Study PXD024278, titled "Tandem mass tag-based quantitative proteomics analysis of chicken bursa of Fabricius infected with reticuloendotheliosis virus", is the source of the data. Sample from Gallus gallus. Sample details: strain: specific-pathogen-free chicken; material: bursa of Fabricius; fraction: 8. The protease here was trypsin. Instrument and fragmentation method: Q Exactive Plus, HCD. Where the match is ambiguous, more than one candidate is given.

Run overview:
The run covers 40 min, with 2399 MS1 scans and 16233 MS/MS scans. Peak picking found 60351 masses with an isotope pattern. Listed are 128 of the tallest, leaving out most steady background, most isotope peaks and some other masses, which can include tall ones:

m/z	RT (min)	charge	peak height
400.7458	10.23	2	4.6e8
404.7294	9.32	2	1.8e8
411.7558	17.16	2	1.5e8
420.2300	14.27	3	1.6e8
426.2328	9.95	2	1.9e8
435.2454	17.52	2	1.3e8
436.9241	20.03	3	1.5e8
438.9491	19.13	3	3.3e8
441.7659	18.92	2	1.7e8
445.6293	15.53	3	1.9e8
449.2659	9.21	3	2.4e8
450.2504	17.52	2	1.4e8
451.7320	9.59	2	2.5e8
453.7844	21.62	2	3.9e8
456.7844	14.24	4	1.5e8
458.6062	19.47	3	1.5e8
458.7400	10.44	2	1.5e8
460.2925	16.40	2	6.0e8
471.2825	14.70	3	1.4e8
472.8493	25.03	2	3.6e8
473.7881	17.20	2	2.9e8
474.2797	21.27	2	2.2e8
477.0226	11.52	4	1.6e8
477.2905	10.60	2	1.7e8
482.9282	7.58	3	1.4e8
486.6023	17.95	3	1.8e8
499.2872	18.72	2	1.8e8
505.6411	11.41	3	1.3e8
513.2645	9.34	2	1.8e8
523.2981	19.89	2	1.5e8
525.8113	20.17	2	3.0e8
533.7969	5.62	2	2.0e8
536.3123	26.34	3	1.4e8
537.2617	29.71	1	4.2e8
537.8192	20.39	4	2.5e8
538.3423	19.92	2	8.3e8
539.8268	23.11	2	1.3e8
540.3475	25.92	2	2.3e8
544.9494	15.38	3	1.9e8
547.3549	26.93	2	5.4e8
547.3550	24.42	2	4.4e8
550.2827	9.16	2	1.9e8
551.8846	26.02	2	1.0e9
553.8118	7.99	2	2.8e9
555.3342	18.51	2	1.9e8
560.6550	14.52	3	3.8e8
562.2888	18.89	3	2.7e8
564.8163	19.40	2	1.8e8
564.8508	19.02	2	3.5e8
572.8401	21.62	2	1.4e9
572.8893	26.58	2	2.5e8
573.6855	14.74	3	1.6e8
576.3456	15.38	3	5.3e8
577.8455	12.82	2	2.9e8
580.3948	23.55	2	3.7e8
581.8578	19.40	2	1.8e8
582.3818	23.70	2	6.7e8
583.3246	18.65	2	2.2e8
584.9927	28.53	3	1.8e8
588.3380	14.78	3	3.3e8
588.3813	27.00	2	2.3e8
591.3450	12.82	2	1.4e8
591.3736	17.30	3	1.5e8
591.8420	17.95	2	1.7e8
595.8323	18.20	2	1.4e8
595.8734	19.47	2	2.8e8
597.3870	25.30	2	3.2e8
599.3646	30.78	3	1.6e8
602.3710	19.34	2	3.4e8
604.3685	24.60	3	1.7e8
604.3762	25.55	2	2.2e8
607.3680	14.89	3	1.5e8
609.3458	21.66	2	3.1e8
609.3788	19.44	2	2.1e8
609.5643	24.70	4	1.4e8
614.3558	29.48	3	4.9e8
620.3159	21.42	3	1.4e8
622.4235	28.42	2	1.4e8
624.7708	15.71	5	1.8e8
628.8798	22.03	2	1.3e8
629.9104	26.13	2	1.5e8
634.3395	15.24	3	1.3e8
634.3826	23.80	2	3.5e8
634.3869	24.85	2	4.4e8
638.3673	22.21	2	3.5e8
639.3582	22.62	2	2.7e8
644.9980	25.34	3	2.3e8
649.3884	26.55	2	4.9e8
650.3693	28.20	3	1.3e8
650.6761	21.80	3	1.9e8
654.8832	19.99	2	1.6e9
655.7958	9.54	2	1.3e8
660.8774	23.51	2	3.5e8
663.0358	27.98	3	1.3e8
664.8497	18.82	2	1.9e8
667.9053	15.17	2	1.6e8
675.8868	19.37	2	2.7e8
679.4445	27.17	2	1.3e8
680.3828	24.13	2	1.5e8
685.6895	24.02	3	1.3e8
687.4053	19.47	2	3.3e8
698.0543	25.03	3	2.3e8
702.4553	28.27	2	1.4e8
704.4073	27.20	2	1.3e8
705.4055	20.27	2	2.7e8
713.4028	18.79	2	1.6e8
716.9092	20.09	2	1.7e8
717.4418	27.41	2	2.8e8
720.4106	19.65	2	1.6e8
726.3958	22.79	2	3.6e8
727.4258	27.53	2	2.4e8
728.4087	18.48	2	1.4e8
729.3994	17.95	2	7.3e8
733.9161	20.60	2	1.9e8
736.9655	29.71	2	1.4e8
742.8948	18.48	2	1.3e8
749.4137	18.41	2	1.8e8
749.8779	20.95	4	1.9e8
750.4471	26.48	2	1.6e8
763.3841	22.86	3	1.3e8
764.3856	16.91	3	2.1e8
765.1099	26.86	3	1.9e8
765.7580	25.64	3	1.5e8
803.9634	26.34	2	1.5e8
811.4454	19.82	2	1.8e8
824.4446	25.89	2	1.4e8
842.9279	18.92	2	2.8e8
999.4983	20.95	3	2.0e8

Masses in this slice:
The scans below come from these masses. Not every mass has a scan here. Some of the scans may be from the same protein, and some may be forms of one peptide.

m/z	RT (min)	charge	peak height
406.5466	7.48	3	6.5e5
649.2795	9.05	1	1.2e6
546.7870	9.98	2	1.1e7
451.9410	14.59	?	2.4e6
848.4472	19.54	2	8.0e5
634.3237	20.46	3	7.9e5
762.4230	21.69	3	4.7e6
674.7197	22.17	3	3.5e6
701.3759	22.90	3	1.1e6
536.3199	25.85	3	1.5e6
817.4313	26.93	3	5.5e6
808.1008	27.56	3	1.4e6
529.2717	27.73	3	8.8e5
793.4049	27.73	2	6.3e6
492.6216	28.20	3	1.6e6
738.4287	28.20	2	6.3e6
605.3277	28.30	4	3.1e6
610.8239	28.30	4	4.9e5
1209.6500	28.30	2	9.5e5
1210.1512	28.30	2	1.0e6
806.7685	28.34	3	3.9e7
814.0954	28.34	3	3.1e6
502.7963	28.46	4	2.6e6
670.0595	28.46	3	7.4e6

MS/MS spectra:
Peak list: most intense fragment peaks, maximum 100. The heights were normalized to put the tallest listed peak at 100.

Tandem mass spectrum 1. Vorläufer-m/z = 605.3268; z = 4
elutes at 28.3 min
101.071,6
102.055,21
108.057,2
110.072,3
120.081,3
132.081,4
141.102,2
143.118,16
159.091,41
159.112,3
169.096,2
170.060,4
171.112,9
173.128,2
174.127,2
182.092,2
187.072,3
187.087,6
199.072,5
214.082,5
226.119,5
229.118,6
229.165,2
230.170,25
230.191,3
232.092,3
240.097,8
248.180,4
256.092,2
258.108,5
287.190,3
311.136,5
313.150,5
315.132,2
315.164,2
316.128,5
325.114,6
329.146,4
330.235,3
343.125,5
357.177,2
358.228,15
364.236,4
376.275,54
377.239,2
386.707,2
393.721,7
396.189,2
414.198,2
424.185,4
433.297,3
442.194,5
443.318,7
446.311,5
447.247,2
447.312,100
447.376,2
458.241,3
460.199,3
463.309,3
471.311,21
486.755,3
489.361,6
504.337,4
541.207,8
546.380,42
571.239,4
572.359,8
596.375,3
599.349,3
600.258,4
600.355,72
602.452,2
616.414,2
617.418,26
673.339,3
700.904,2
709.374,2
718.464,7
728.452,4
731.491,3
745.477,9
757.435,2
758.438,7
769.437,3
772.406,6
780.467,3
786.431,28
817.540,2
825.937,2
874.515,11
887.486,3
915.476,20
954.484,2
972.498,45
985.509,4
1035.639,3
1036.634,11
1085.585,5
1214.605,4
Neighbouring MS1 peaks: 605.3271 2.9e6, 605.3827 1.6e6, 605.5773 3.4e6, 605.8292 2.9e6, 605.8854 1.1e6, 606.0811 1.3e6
Match: (+229.16)-GAIEWEGIESGSVEQAVAK(+229.16) (near certain, 99%)
Source protein: Ovotransferrin (P02789)
Peak assignments: 447.312 y2, 600.355 b4, 376.275 y1, 972.498 b7, 546.380 y3, 159.091 imm(W), 786.431 b5, 617.418 y4, 230.170 whole tag, 471.311 b3, 102.055 imm(E), 915.476 b6, 143.118 int. GI-CO, 358.228 b2, 874.515 y6, 745.477 y5, 171.112 int. GI, 572.359 a4, 240.097 int. EQ-H2O, 758.438 a5, 443.318 a3, 101.071 imm(Q), 229.118 int. VE, 311.136 int. EQA-H2O, 258.108 int. EQ, 1085.585 b8, 316.128 int. EW, 214.082 int. SGS-H2O, 329.146 int. EQA, 728.452 y5-NH3, 232.092 int. SGS, 887.486 a6, 330.235 a2, 287.190 b1, 187.072 int. EG, 357.177 int. VEQ, 954.484 b7-H2O

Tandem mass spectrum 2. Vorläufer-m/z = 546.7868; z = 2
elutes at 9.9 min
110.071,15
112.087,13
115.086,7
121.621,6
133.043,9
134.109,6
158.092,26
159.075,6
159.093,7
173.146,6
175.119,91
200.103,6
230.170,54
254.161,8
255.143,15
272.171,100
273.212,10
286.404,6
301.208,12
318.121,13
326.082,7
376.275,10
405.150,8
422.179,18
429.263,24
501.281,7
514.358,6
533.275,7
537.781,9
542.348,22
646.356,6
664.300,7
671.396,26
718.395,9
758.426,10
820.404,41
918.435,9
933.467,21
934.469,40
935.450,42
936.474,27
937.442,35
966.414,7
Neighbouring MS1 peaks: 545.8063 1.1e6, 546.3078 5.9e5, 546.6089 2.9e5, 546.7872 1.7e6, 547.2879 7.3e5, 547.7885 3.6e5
Match: (+229.16)-AQLESC(+57.02)R (likely, 80%)
Source protein: TRIO and F-actin binding protein (TRIOBP, A0A8V0Y8E6), if the peptide is right
Peak assignments: 175.119 y1, 230.170 whole tag, 671.396 b4, 158.092 y1-NH3, 429.263 b2, 542.348 b3, 422.179 y3, 318.121 y2-NH3, 112.087 imm(R-NH3), 301.208 b1, 758.426 b5, 273.212 a1, 537.781 precursor-H2O++, 133.043 imm(C(cam)), 405.150 y3-NH3, 159.093 y1-NH3 13C, 664.300 y5, 514.358 a3

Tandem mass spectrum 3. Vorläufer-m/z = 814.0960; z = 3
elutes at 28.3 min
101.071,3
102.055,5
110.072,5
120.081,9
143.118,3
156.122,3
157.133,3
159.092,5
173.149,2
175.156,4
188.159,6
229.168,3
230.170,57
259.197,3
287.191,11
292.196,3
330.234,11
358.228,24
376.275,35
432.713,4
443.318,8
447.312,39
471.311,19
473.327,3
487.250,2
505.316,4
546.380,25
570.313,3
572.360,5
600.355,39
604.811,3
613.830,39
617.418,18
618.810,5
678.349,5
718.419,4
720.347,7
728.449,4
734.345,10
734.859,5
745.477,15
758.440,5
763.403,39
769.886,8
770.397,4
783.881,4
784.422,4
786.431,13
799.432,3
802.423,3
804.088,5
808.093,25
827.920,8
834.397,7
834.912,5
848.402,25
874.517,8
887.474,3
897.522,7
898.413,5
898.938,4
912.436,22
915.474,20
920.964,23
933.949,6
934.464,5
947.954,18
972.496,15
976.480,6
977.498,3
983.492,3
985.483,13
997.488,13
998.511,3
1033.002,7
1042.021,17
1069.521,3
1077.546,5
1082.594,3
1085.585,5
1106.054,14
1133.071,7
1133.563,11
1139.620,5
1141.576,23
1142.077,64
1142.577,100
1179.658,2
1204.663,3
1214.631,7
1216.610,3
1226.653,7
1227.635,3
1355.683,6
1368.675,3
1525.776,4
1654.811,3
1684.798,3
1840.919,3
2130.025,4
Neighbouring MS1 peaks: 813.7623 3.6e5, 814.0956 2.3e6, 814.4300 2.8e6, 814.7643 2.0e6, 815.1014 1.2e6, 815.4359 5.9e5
Relative to scan 1, this peptide measures about 21.99 Da heavier. Recurring here: that scan's b6, b7, b8, y1, y2, y3, y4 and y5.
Match: (+229.16)-GAIEWEGIESGSVEQAVAK(+229.16) with a sodium ion in place of a proton (+21.982 Da) (unlocalised) (very likely, 90%)
Source protein: Ovotransferrin (P02789)
Peak assignments: 230.170 whole tag, 600.355 b4, 763.403 y13++, 447.312 y2, 613.830 y10++, 376.275 y1, 808.093 precursor-H2O+++, 546.380 y3, 358.228 b2, 920.964 y15++, 915.474 b6, 471.311 b3, 617.418 y4, 1042.021 y17++, 745.477 y5, 972.496 b7, 985.483 y16++, 786.431 b5, 287.191 b1, 330.234 a2, 827.920 y14++, 443.318 a3, 1214.631 b9, 1226.653 y10, 1355.683 y11, 976.480 y16-H2O++, 1085.585 b8, 102.055 imm(E), 1139.620 y9, 678.349 y11++, 1077.546 y18++, 159.092 imm(W), 758.440 a5, 572.360 a4, 728.449 y5-NH3, 570.313 y9++, 259.197 a1, 101.071 imm(Q), 1082.594 y8, 1840.919 y15, 887.474 a6

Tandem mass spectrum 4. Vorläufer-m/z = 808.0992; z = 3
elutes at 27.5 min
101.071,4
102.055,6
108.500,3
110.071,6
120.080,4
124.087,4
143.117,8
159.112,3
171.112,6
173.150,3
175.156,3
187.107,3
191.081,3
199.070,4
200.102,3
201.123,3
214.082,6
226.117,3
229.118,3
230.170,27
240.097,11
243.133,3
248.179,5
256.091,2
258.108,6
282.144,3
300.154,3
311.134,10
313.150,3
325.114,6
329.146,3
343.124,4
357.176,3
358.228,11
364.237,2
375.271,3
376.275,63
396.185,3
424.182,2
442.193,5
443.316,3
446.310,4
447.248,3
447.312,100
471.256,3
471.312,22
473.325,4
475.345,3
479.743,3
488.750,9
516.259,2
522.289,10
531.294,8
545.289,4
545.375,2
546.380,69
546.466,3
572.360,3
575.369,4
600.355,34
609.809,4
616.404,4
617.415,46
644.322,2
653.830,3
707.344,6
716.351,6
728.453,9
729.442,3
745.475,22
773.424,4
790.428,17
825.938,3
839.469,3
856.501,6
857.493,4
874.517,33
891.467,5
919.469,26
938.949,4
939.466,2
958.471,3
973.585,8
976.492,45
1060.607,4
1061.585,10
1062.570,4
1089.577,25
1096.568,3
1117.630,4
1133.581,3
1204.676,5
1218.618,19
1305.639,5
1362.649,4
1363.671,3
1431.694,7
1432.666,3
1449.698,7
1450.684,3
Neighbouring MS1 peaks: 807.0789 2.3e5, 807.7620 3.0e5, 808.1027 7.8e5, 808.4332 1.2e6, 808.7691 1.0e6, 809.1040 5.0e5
Compared with scan 1, the neutral mass is about 4.00 Da heavier. Recurring here: that scan's b3, b4, y1, y2, y3, y4, y5 and y6. Shifted by that mass: that scan's b5 to 790.428, b6 to 919.469, b7 to 976.492, b8 to 1089.577.
Match: (+229.16)-GAIEW(+3.99)EGIESGSVEQAVAK(+229.16) (very likely, 90%)
Source protein: Ovotransferrin (P02789)
Peak assignments: 447.312 y2, 546.380 y3, 376.275 y1, 617.415 y4, 976.492 b7, 600.355 b4, 874.517 y6, 230.170 whole tag, 919.469 b6, 1089.577 b8, 745.475 y5, 471.312 b3, 1218.618 b9, 790.428 b5, 358.228 b2, 240.097 int. EQ-H2O, 1061.585 a8, 311.134 int. EQA-H2O, 728.453 y5-NH3, 143.117 int. GI-CO, 973.585 y7, 1431.694 b12-H2O, 1449.698 b12, 171.112 int. GI, 102.055 imm(E), 258.108 int. EQ, 856.501 y6-H2O, 1204.676 y10, 1305.639 b10, 1117.630 y9, 857.493 y6-NH3, 101.071 imm(Q), 229.118 int. VE, 443.316 a3, 357.176 int. VEQ, 243.133 int. IE, 159.112 int. SV-CO, 300.154 int. EGI, 329.146 int. EQA, 572.360 a4, 200.102 int. QA, 201.123 int. VE-CO, 187.107 int. SV, 282.144 int. EGI-H2O

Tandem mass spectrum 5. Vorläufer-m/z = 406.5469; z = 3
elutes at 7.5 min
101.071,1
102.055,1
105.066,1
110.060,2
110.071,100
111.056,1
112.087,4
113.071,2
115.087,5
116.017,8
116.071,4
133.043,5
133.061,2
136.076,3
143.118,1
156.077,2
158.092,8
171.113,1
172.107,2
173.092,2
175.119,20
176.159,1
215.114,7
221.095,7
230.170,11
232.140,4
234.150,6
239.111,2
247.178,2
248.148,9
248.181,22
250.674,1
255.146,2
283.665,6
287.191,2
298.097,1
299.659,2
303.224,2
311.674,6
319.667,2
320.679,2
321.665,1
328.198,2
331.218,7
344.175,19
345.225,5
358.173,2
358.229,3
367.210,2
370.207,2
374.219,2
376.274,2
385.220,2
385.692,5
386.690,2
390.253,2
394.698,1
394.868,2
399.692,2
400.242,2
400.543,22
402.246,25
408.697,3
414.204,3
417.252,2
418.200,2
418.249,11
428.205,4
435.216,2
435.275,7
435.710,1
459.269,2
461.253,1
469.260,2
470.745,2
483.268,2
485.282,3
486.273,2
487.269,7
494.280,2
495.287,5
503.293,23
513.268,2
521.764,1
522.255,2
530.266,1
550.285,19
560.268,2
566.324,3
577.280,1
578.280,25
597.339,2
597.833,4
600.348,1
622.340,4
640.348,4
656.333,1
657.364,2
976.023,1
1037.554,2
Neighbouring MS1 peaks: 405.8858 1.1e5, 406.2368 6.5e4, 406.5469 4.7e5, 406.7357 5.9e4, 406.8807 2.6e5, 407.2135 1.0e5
Match: (+229.16)-TSC(+57.02)HTGLGR (near certain, 99%)
Source protein: Ovotransferrin (P02789)
Peak assignments: 110.071 imm(H), 578.280 b3, 402.246 y4, 503.293 y5, 400.543 precursor-H2O+++, 175.119 y1, 550.285 a3, 418.249 b2, 230.170 whole tag, 158.092 y1-NH3, 215.114 y2-NH3, 331.218 b1, 311.674 y6-H2O++, 345.225 y3, 133.043 imm(C(cam)), 428.205 b6-H2O++, 112.087 imm(R-NH3), 232.140 y2, 640.348 y6, 622.340 y6-H2O, 485.282 y5-H2O, 408.697 b5++, 358.173 b4++, 320.679 y6++, 399.692 b5-H2O++, 303.224 a1, 328.198 y3-NH3, 390.253 a2, 560.268 b3-H2O, 385.220 y4-NH3, 522.255 b8++, 400.242 b2-H2O, 143.118 int. GL-CO, 171.113 int. GL, 298.097 int. C(+57.02)H

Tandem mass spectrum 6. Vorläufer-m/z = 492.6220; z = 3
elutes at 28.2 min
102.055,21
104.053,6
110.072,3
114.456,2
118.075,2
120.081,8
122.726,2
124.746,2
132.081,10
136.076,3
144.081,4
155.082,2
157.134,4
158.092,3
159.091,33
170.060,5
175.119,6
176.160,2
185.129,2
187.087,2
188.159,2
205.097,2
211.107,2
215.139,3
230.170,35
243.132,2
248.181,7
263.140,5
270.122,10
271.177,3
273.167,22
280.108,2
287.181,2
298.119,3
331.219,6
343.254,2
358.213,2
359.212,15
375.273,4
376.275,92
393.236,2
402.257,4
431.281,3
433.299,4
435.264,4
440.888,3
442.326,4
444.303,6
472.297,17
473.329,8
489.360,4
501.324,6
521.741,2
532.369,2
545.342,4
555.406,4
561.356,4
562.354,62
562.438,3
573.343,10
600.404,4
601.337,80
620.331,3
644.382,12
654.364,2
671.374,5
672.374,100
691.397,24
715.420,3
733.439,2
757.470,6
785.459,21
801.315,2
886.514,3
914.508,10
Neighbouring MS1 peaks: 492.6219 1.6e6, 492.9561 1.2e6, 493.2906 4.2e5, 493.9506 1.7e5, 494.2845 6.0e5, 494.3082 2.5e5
Match: (+229.16)-ELEALEWK(+229.16) (near certain, 99%)
Source protein: Transforming acidic coiled-coil-containing protein C-terminal domain-containing protein (RCJMB04_5e11, Q5ZLP9)
Peak assignments: 672.374 b4, 376.275 y1, 601.337 b3, 562.354 y2, 230.170 whole tag, 159.091 imm(W), 691.397 y3, 273.167 y2-NH3++, 102.055 imm(E), 785.459 b5, 472.297 b2, 359.212 b1, 644.382 a4, 914.508 b6, 573.343 a3, 331.219 a1, 444.303 a2, 157.134 int. AL-CO, 215.139 int. LE-CO, 654.364 b4-H2O, 243.132 int. LE, 185.129 int. AL

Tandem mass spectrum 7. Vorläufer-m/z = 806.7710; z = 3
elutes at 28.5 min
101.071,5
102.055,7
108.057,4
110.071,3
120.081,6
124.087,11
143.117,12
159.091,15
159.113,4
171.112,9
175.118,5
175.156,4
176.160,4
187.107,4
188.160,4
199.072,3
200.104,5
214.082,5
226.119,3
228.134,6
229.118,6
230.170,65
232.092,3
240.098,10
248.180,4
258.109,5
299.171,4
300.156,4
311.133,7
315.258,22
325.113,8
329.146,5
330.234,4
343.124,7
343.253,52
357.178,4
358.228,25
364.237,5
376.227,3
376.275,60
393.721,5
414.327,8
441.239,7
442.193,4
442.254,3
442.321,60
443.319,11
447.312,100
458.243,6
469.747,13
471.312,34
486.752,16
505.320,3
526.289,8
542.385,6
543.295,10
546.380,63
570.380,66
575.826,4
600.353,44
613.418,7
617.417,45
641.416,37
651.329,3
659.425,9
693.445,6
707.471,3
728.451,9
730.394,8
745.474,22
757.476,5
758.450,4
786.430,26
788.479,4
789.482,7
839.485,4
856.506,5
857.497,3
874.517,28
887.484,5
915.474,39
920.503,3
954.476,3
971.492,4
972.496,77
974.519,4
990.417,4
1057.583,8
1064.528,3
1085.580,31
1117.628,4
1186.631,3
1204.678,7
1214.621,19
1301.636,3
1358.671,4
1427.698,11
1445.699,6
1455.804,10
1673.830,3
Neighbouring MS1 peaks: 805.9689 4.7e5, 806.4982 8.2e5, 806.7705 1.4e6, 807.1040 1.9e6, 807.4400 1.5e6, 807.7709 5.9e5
The same neutral mass as scan 1, at another charge and at about the same time. The peaks in common include scan 1's b7, b8, y1, y2, y3, y4, y5 and y6.
Match: (+229.16)-GAIEWEGIESGSVEQAVAK(+229.16) (near certain, 99%)
Source protein: Ovotransferrin (P02789)
Peak assignments: 447.312 y2, 972.496 b7, 230.170 whole tag, 546.380 y3, 376.275 y1, 617.417 y4, 600.353 b4, 915.474 b6, 471.312 b3, 1085.580 b8, 874.517 y6, 786.430 b5, 358.228 b2, 745.474 y5, 1214.621 b9, 159.091 imm(W), 143.117 int. GI-CO, 1427.698 b12-H2O, 443.319 a3, 240.098 int. EQ-H2O, 728.451 y5-NH3, 171.112 int. GI, 1057.583 a8, 102.055 imm(E), 311.133 int. EQA-H2O, 1204.678 y10, 229.118 int. VE, 1445.699 b12, 258.109 int. EQ, 329.146 int. EQA, 200.104 int. QA, 214.082 int. SGS-H2O, 856.506 y6-H2O, 101.071 imm(Q), 887.484 a6, 300.156 int. EGI, 299.171 int. QAV, 1358.671 b11, 159.113 int. SV-CO, 1117.628 y9, 357.178 int. VEQ, 330.234 a2, 187.107 int. SV, 232.092 int. SGS, 857.497 y6-NH3, 1186.631 a9, 1673.830 b14

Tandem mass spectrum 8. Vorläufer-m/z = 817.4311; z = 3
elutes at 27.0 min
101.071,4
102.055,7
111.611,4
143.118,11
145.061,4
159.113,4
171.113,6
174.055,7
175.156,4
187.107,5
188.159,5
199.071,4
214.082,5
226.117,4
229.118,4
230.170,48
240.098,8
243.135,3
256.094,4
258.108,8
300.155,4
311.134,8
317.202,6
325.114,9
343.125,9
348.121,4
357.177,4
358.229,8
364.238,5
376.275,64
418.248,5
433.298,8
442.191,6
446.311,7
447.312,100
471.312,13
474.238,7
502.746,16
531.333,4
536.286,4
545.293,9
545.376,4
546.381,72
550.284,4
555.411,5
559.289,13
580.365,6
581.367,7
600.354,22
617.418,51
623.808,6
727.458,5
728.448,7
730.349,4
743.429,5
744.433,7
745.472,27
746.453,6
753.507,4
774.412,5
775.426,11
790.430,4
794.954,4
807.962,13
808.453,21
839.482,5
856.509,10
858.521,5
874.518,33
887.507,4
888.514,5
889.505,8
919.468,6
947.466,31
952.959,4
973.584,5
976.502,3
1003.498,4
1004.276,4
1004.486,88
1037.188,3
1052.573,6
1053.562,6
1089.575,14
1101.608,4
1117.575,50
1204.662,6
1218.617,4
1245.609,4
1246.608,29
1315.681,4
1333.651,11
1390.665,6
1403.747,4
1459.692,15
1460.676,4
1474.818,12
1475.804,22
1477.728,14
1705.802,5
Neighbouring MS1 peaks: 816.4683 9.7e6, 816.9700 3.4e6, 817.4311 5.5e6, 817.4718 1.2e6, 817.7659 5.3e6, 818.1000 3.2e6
Relative to scan 7, this peptide measures about 31.98 Da heavier. The peaks in common include scan 7's b4, y1, y2, y3, y4, y5, y6 and y10. Moved by the same mass: that scan's b6 to 947.466, b7 to 1004.486, b8 to 1117.575, b9 to 1246.608, b11 to 1390.665.
Match: (+229.16)-GAIEW(+31.99)EGIESGSVEQAVAK(+229.16) (very likely, 90%)
Source protein: Ovotransferrin (P02789)
Peak assignments: 447.312 y2, 1004.486 b7, 546.381 y3, 376.275 y1, 617.418 y4, 1117.575 b8, 230.170 whole tag, 874.518 y6, 947.466 b6, 1246.608 b9, 745.472 y5, 600.354 b4, 1459.692 b12-H2O, 1089.575 a8, 471.312 b3, 143.118 int. GI-CO, 1333.651 b10, 856.509 y6-H2O, 358.229 b2, 240.098 int. EQ-H2O, 258.108 int. EQ, 102.055 imm(E), 728.448 y5-NH3, 1204.662 y10, 1390.665 b11, 919.468 a6, 171.113 int. GI, 973.584 y7, 187.107 int. SV, 1705.802 b14, 159.113 int. SV-CO, 300.155 int. EGI, 348.121 int. EW(+31.99), 229.118 int. VE, 357.177 int. VEQ, 1218.617 a9, 101.071 imm(Q), 145.061 int. SG, 243.135 int. IE

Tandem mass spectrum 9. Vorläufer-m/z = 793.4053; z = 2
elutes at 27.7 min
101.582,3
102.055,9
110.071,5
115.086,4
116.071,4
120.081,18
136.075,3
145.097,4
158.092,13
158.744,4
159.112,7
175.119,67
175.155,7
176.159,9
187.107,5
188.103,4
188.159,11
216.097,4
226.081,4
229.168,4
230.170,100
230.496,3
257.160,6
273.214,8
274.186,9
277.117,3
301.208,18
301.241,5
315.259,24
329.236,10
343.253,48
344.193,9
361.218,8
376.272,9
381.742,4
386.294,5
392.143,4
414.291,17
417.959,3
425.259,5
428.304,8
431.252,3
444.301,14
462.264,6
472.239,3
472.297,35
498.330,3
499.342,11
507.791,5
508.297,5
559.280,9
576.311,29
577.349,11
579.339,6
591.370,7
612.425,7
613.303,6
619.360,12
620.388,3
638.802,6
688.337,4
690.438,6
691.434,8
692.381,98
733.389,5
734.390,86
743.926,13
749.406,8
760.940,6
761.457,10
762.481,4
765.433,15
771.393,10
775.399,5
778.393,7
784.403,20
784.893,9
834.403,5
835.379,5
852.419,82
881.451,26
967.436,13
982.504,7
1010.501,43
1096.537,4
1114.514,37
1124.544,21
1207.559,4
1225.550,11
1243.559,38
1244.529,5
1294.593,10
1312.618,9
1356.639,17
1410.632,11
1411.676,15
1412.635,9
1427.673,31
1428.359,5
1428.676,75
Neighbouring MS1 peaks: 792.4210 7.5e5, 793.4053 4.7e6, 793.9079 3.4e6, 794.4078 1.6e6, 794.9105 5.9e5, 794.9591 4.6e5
Match: (+229.16)-LEFDFENTSVR (near certain, 99%)
Source protein: Transforming acidic coiled-coil-containing protein C-terminal domain-containing protein (RCJMB04_5e11, Q5ZLP9)
Peak assignments: 230.170 whole tag, 734.390 b4, 852.419 y7, 175.119 y1, 343.253 b1, 1010.501 b6, 1243.559 y10, 1114.514 y9, 472.297 b2, 576.311 y5, 881.451 b5, 315.259 a1, 1124.544 b7, 784.403 precursor-H2O++, 120.081 imm(F), 1411.676 b10, 444.301 a2, 967.436 y8, 158.092 y1-NH3, 619.360 b3, 1225.550 y10-H2O, 1294.593 b9-H2O, 559.280 y5-NH3, 1312.618 b9, 274.186 y2, 344.193 y3-NH3, 784.893 precursor-NH3++, 102.055 imm(E), 361.218 y3, 591.370 a3, 159.112 int. SV-CO, 982.504 a6, 462.264 y4, 257.160 y2-NH3, 187.107 int. SV, 835.379 y7-NH3, 834.403 y7-H2O, 216.097 int. NT, 392.143 int. EFD, 188.103 int. NT-CO, 277.117 int. EF

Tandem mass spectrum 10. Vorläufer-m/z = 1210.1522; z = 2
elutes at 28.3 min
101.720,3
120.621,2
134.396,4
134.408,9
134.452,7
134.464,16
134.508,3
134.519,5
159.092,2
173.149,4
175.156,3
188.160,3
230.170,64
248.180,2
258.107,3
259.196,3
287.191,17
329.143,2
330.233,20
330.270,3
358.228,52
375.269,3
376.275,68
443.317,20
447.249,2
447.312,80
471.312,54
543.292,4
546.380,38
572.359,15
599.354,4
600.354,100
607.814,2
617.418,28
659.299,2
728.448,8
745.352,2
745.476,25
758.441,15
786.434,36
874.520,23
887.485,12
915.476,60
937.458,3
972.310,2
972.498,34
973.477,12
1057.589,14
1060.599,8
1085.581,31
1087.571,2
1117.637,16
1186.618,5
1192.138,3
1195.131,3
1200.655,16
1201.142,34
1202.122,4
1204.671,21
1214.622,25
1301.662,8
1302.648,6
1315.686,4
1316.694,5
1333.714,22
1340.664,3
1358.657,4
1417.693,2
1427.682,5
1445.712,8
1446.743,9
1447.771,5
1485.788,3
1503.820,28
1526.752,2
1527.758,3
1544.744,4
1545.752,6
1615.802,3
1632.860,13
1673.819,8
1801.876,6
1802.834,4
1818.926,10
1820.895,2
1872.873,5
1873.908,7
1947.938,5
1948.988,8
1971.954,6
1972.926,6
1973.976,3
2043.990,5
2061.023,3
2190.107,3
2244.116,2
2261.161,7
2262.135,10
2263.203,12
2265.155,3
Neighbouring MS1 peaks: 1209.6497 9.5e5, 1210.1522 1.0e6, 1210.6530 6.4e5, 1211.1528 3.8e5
Match: (+229.16)-GAIEWEGIESGSVEQAVAK(+229.16) as its M+1 isotope (near certain, 99%)
Source protein: Ovotransferrin (P02789)
Peak assignments: 600.354 b4, 447.312 y2, 376.275 y1, 230.170 whole tag, 915.476 b6, 471.312 b3, 358.228 b2, 546.380 y3, 786.434 b5, 972.498 b7, 1201.142 precursor-NH3++, 1085.581 b8, 1503.820 y13, 617.418 y4, 1214.622 b9, 745.476 y5, 874.520 y6, 1333.714 y11, 1204.671 y10, 443.317 a3, 330.233 a2, 287.191 b1, 1117.637 y9, 572.359 a4, 758.441 a5, 1057.589 a8, 1632.860 y14, 887.485 a6, 1818.926 y15, 1445.712 b12, 728.448 y5-NH3, 1301.662 b10, 1673.819 b14, 1801.876 b15, 1316.694 y11-NH3, 259.196 a1, 258.107 int. EQ, 1340.664 b11-H2O, 1527.758 b13-H2O 13C, 1526.752 b13-H2O, 159.092 imm(W), 329.143 int. EQA

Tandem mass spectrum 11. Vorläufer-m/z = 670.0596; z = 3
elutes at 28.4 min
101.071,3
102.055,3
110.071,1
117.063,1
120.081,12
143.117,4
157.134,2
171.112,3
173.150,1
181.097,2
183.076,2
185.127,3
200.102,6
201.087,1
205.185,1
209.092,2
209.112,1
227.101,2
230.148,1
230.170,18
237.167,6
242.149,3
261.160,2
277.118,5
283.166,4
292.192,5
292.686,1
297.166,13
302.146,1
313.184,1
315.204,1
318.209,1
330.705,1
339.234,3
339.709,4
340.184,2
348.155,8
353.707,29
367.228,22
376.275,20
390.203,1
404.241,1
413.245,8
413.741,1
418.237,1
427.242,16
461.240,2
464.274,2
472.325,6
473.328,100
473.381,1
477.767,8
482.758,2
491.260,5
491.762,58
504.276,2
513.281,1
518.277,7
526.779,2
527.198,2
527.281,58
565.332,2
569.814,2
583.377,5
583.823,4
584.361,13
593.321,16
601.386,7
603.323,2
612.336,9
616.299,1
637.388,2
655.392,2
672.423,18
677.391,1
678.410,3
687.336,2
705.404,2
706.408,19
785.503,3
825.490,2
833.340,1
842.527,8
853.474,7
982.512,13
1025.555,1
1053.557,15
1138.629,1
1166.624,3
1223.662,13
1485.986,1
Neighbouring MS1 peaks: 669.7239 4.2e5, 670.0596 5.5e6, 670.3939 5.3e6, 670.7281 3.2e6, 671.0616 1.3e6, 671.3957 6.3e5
Match: (+229.16)-HPELFEALGIAQPK(+229.16) (near certain, 99%)
Source protein: 26S proteasome regulatory subunit 8 (PSMC5, F1NU79)
Peak assignments: 473.328 y2, 527.281 b7++, 491.762 b6++, 353.707 b4++, 367.228 b1, 376.275 y1, 706.408 b4, 230.170 whole tag, 672.423 y4, 427.242 b5++, 593.321 b3, 1053.557 b7, 297.166 b3++, 982.512 b6, 1223.662 b9, 584.361 y3-NH3, 120.081 imm(F), 612.336 b9++, 842.527 y6, 348.155 int. FEA, 853.474 b5, 601.386 y3, 518.277 b7-H2O++, 237.167 y2++, 200.102 int. AQ, 277.118 int. FE, 583.377 y3-H2O, 143.117 int. LG-CO, 583.823 b8++, 171.112 int. LG, 101.071 imm(Q), 785.503 y5, 242.149 int. ALG, 339.234 a1, 185.127 int. AL, 678.410 a4, 102.055 imm(E), 461.240 int. LFEA, 565.332 a3, 482.758 b6-H2O++, 261.160 int. LF, 340.184 int. PEL, 603.323 b9-H2O++, 687.336 int. PELFEA, 655.392 y4-NH3, 157.134 int. AL-CO, 209.092 int. PE-H2O, 183.076 int. EA-H2O, 227.101 int. PE, 110.071 imm(H), 616.299 int. PELFE, 1025.555 a7, 292.686 y3-NH3++, 201.087 int. EA, 390.203 int. ELF, 418.237 b5-H2O++, 313.184 int. IAQ

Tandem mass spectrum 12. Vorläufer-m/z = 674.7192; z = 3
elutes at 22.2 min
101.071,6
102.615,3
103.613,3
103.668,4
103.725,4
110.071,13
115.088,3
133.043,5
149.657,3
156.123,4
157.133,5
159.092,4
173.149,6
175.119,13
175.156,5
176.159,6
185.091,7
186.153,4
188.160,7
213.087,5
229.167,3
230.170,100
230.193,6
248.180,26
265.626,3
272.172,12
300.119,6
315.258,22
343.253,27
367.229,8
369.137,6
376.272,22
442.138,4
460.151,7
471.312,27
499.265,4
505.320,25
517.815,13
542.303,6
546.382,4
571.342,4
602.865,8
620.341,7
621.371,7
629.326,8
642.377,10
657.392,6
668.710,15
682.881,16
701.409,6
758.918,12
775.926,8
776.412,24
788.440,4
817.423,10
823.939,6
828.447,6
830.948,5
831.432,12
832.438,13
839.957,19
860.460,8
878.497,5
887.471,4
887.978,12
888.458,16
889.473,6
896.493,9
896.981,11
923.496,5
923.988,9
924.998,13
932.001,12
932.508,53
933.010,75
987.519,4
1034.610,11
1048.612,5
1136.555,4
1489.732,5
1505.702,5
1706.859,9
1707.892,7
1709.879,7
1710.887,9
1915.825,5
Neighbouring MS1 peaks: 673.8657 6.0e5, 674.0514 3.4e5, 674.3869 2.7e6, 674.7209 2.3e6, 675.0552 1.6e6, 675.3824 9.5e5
Match: (+229.16)-IQWC(+57.02)AVGK(+229.16)DEK(+229.16) as its M+1 isotope (near certain, 99%)
Source protein: Ovotransferrin (P02789)
Peak assignments: 230.170 whole tag, 343.253 b1, 471.312 b2, 505.320 y2, 376.272 y1, 315.258 a1, 839.957 y10++, 888.458 b5, 682.881 y8++, 668.710 precursor-NH3+++, 517.815 y5++, 831.432 y10-NH3++, 758.918 b9++, 1034.610 y5, 817.423 b4, 775.926 y9++, 602.865 y7++, 860.460 a5, 620.341 y3, 101.071 imm(Q), 657.392 b3, 701.409 b8++, 830.948 y10-H2O++, 133.043 imm(C(cam)), 987.519 b6, 159.092 imm(W)

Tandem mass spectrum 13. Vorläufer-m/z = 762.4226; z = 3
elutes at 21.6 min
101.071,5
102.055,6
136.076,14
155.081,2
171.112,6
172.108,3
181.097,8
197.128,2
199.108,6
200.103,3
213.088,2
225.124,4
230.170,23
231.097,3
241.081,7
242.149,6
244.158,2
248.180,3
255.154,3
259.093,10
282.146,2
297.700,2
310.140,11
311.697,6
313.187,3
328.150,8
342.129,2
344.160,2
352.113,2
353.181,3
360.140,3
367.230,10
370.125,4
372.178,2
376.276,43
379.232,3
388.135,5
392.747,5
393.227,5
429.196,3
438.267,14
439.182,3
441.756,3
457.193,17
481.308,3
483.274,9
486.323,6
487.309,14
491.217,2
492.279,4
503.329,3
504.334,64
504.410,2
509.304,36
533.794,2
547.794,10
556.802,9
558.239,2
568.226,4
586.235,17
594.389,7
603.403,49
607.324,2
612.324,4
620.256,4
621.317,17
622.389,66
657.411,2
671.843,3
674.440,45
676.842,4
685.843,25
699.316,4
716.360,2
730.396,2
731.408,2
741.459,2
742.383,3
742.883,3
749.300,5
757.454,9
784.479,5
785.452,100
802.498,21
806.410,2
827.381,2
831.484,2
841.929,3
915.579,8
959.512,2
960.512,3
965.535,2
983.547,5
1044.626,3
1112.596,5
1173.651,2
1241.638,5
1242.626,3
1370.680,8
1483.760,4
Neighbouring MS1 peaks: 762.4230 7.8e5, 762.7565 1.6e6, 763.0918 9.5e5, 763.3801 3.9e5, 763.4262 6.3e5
Match: (+229.16)-HAAIYPTEEELQAVQK(+229.16) (near certain, 99%)
Source protein: Zinc finger RNA-binding protein (ZFR2, A0A8V0YRY6)
Peak assignments: 785.452 b5, 622.389 b4, 504.334 y2, 603.403 y3, 674.440 y4, 376.276 y1, 509.304 b3, 685.843 b10++, 230.170 whole tag, 802.498 y5, 457.193 int. PTEE, 586.235 int. PTEEE, 621.317 b9++, 487.309 y2-NH3, 136.076 imm(Y), 438.267 b2, 310.140 int. PTE-H2O, 259.093 int. EE, 367.230 b1, 547.794 b8-H2O++, 556.802 b8++, 757.454 a5, 483.274 b7-H2O++, 328.150 int. PTE, 1370.680 b10, 915.579 y6, 181.097 int. PT-H2O, 241.081 int. EE-H2O, 594.389 a4, 102.055 imm(E), 199.108 int. PT, 486.323 y2-H2O, 242.149 int. LQ, 311.697 b4++, 171.112 int. AV, 1241.638 b9, 388.135 int. EEE, 393.227 b5++, 1112.596 b8, 101.071 imm(Q), 983.547 b7, 370.125 int. EEE-H2O, 699.316 int. PTEEEL, 1483.760 b11, 676.842 b10-H2O++, 492.279 b7++, 841.929 b13++, 231.097 int. TE, 360.140 int. TEE, 742.383 b11++, 742.883 b11++ 13C, 313.187 int. LQA, 441.756 b6++, 1044.626 y7, 200.103 int. QA, 172.108 int. QA-CO, 255.154 b3++, 481.308 a3, 491.217 int. YPTE, 657.411 y4-NH3, 806.410 b12++, 965.535 b7-H2O, 213.088 int. TE-H2O, 244.158 y2-NH3++, 342.129 int. TEE-H2O, 372.178 int. EEL

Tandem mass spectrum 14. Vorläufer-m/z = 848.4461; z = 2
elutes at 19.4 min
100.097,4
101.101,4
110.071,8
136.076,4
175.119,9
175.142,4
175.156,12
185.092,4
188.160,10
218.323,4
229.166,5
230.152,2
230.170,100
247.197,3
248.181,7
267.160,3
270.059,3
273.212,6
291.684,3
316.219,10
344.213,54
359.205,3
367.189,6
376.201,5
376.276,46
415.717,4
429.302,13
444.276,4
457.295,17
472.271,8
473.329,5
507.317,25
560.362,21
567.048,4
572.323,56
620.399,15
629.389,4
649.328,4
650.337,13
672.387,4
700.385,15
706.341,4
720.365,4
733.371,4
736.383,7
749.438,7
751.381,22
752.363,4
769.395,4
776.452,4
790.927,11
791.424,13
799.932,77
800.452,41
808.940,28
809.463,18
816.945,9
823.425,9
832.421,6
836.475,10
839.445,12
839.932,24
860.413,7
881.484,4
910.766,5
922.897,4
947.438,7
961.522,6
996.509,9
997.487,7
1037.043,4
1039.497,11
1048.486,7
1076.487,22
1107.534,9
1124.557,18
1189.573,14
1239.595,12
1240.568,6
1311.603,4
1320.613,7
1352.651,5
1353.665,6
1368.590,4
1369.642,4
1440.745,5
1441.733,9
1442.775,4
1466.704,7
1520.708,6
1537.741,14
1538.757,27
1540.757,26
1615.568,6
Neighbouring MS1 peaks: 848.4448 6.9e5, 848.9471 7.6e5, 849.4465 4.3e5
Match: (+229.16)-NIDQC(+57.02)SEIMK(+229.16) (near certain, 99%)
Source protein: RAD50 double strand break repair protein (RAD50, A0A8V0YV55)
Peak assignments: 230.170 whole tag, 572.323 b3, 344.213 b1, 376.276 y1, 507.317 y2, 839.932 precursor-NH3++, 1076.487 b7, 1124.557 y7, 457.295 b2, 700.385 b4, 620.399 y3, 1189.573 b8, 429.302 a2, 1239.595 y8, 839.445 precursor-H2O++, 316.219 a1, 836.475 y5, 1107.534 y7-NH3, 996.509 y6, 1320.613 b9, 947.438 b6, 1048.486 a7, 749.438 y4, 860.413 b5, 832.421 a5, 672.387 a4

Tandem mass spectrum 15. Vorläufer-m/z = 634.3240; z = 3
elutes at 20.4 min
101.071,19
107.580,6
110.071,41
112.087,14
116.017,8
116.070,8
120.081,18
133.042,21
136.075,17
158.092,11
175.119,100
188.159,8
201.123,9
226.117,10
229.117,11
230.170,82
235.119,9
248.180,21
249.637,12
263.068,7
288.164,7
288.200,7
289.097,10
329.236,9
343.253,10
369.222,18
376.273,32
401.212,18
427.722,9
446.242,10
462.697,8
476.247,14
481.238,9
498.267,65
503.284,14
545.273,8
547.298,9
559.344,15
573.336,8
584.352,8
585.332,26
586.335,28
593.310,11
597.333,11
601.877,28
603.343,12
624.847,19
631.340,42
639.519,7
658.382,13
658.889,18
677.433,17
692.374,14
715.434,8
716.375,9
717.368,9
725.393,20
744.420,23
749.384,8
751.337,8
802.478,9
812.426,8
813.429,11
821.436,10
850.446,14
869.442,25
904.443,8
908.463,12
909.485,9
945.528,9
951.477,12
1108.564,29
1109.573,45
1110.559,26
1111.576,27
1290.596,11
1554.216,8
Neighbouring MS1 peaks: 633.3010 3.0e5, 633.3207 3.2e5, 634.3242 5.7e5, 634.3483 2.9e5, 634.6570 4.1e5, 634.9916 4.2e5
Match: (+229.16)-LC(+57.02)QLC(+57.02)QGSGGIPPER (near certain, 99%)
Source protein: a variant or close relative of Ovotransferrin (P02789)
Peak assignments: 175.119 y1, 230.170 whole tag, 498.267 y4, 631.340 b3, 869.442 y9, 744.420 b4, 133.042 imm(C(cam)), 725.393 y7, 101.071 imm(Q), 401.212 y3, 112.087 imm(R-NH3), 503.284 b2, 249.637 y4++, 603.343 a3, 1290.596 b10, 158.092 y1-NH3, 343.253 b1, 481.238 y4-NH3, 904.443 b5, 812.426 y8

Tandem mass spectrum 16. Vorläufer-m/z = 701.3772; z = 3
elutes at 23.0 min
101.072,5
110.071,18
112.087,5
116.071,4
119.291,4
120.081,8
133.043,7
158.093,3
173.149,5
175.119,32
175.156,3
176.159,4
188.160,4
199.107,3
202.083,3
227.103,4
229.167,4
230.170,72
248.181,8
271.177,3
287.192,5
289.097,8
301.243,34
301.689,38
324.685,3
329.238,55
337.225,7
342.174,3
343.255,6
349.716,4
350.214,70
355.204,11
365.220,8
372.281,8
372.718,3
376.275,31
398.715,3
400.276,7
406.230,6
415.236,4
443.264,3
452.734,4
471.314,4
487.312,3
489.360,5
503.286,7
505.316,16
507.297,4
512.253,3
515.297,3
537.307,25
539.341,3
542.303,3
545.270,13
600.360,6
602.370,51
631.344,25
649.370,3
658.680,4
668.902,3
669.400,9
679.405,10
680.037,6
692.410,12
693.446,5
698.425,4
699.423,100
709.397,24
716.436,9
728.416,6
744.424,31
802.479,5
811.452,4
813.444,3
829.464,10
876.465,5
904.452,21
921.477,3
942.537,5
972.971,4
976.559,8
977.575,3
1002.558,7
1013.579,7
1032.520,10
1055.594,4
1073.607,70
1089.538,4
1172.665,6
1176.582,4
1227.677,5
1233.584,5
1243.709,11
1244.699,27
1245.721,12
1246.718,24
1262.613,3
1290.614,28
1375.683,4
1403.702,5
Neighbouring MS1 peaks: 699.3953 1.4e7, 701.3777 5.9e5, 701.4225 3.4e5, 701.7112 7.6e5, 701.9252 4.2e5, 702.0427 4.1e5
Match: (+229.16)-LC(+57.02)QLC(+57.02)QGSGGIPPEK(+229.16) (near certain, 99%)
Source protein: Ovotransferrin (P02789)
Peak assignments: 699.423 y4, 230.170 whole tag, 350.214 y4++, 602.370 y3, 301.689 y3++, 744.424 b4, 376.275 y1, 1290.614 b10, 631.344 b3, 904.452 b5, 505.316 y2, 1032.520 b6, 716.436 a4, 365.220 int. GIPP, 503.286 b2, 1013.579 y8, 133.043 imm(C(cam)), 343.255 b1, 1403.702 b11, 876.465 a5, 1233.584 b9, 101.072 imm(Q), 1176.582 b8, 507.297 y8++, 1089.538 b7, 487.312 y2-H2O, 202.083 int. GSG, 1262.613 a10

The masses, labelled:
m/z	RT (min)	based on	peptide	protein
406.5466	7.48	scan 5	(+229.16)-TSC(+57.02)HTGLGR	Ovotransferrin (P02789)
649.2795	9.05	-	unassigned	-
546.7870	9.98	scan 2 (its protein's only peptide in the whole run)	(+229.16)-AQLESC(+57.02)R (uncertain)	TRIOBP, if the peptide is right (rests on one peptide)
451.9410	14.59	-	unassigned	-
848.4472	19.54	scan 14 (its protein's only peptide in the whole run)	(+229.16)-NIDQC(+57.02)SEIMK(+229.16)	RAD50 (rests on one peptide)
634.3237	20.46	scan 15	(+229.16)-LC(+57.02)QLC(+57.02)QGSGGIPPER	a variant or close relative of Ovotransferrin (P02789)
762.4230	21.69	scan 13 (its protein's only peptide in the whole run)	(+229.16)-HAAIYPTEEELQAVQK(+229.16)	ZFR2 (rests on one peptide)
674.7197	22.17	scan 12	(+229.16)-IQWC(+57.02)AVGK(+229.16)DEK(+229.16) as its M+1 isotope	Ovotransferrin (P02789)
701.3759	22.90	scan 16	(+229.16)-LC(+57.02)QLC(+57.02)QGSGGIPPEK(+229.16)	Ovotransferrin (P02789)
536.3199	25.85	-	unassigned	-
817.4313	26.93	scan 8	(+229.16)-GAIEW(+31.99)EGIESGSVEQAVAK(+229.16)	Ovotransferrin (P02789)
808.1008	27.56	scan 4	(+229.16)-GAIEW(+3.99)EGIESGSVEQAVAK(+229.16)	Ovotransferrin (P02789)
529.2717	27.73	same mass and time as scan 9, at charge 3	(+229.16)-LEFDFENTSVR	Transforming acidic coiled-coil-containing protein C-terminal domain-containing protein (Q5ZLP9)
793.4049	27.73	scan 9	(+229.16)-LEFDFENTSVR	Transforming acidic coiled-coil-containing protein C-terminal domain-containing protein (Q5ZLP9)
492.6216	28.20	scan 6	(+229.16)-ELEALEWK(+229.16)	Transforming acidic coiled-coil-containing protein C-terminal domain-containing protein (Q5ZLP9)
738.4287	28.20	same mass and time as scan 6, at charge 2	(+229.16)-ELEALEWK(+229.16)	Transforming acidic coiled-coil-containing protein C-terminal domain-containing protein (Q5ZLP9)
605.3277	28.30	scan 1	(+229.16)-GAIEWEGIESGSVEQAVAK(+229.16)	Ovotransferrin (P02789)
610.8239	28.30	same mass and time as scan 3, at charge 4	(+229.16)-GAIEWEGIESGSVEQAVAK(+229.16) + a sodium ion in place of a proton (+21.982 Da) (site open)	Ovotransferrin (P02789)
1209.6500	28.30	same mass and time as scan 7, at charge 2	(+229.16)-GAIEWEGIESGSVEQAVAK(+229.16)	Ovotransferrin (P02789)
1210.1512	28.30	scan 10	(+229.16)-GAIEWEGIESGSVEQAVAK(+229.16) as its M+1 isotope	Ovotransferrin (P02789)
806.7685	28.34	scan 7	(+229.16)-GAIEWEGIESGSVEQAVAK(+229.16)	Ovotransferrin (P02789)
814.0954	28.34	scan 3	(+229.16)-GAIEWEGIESGSVEQAVAK(+229.16), carrying a sodium ion in place of a proton (+21.982 Da) at an undetermined site	Ovotransferrin (P02789)
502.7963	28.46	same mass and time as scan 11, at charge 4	(+229.16)-HPELFEALGIAQPK(+229.16)	PSMC5
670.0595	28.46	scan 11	(+229.16)-HPELFEALGIAQPK(+229.16)	PSMC5

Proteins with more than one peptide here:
- Scans 1, 3, 4, 5, 7, 8, 10, 12, 15 and 16: 5 peptides of Ovotransferrin (P02789) or of its close relatives.
- Scans 6 and 9: 2 peptides of Transforming acidic coiled-coil-containing protein C-terminal domain-containing protein (RCJMB04_5e11, Q5ZLP9). These scans cover residues 319-329 and 703-710 of its 890 residues.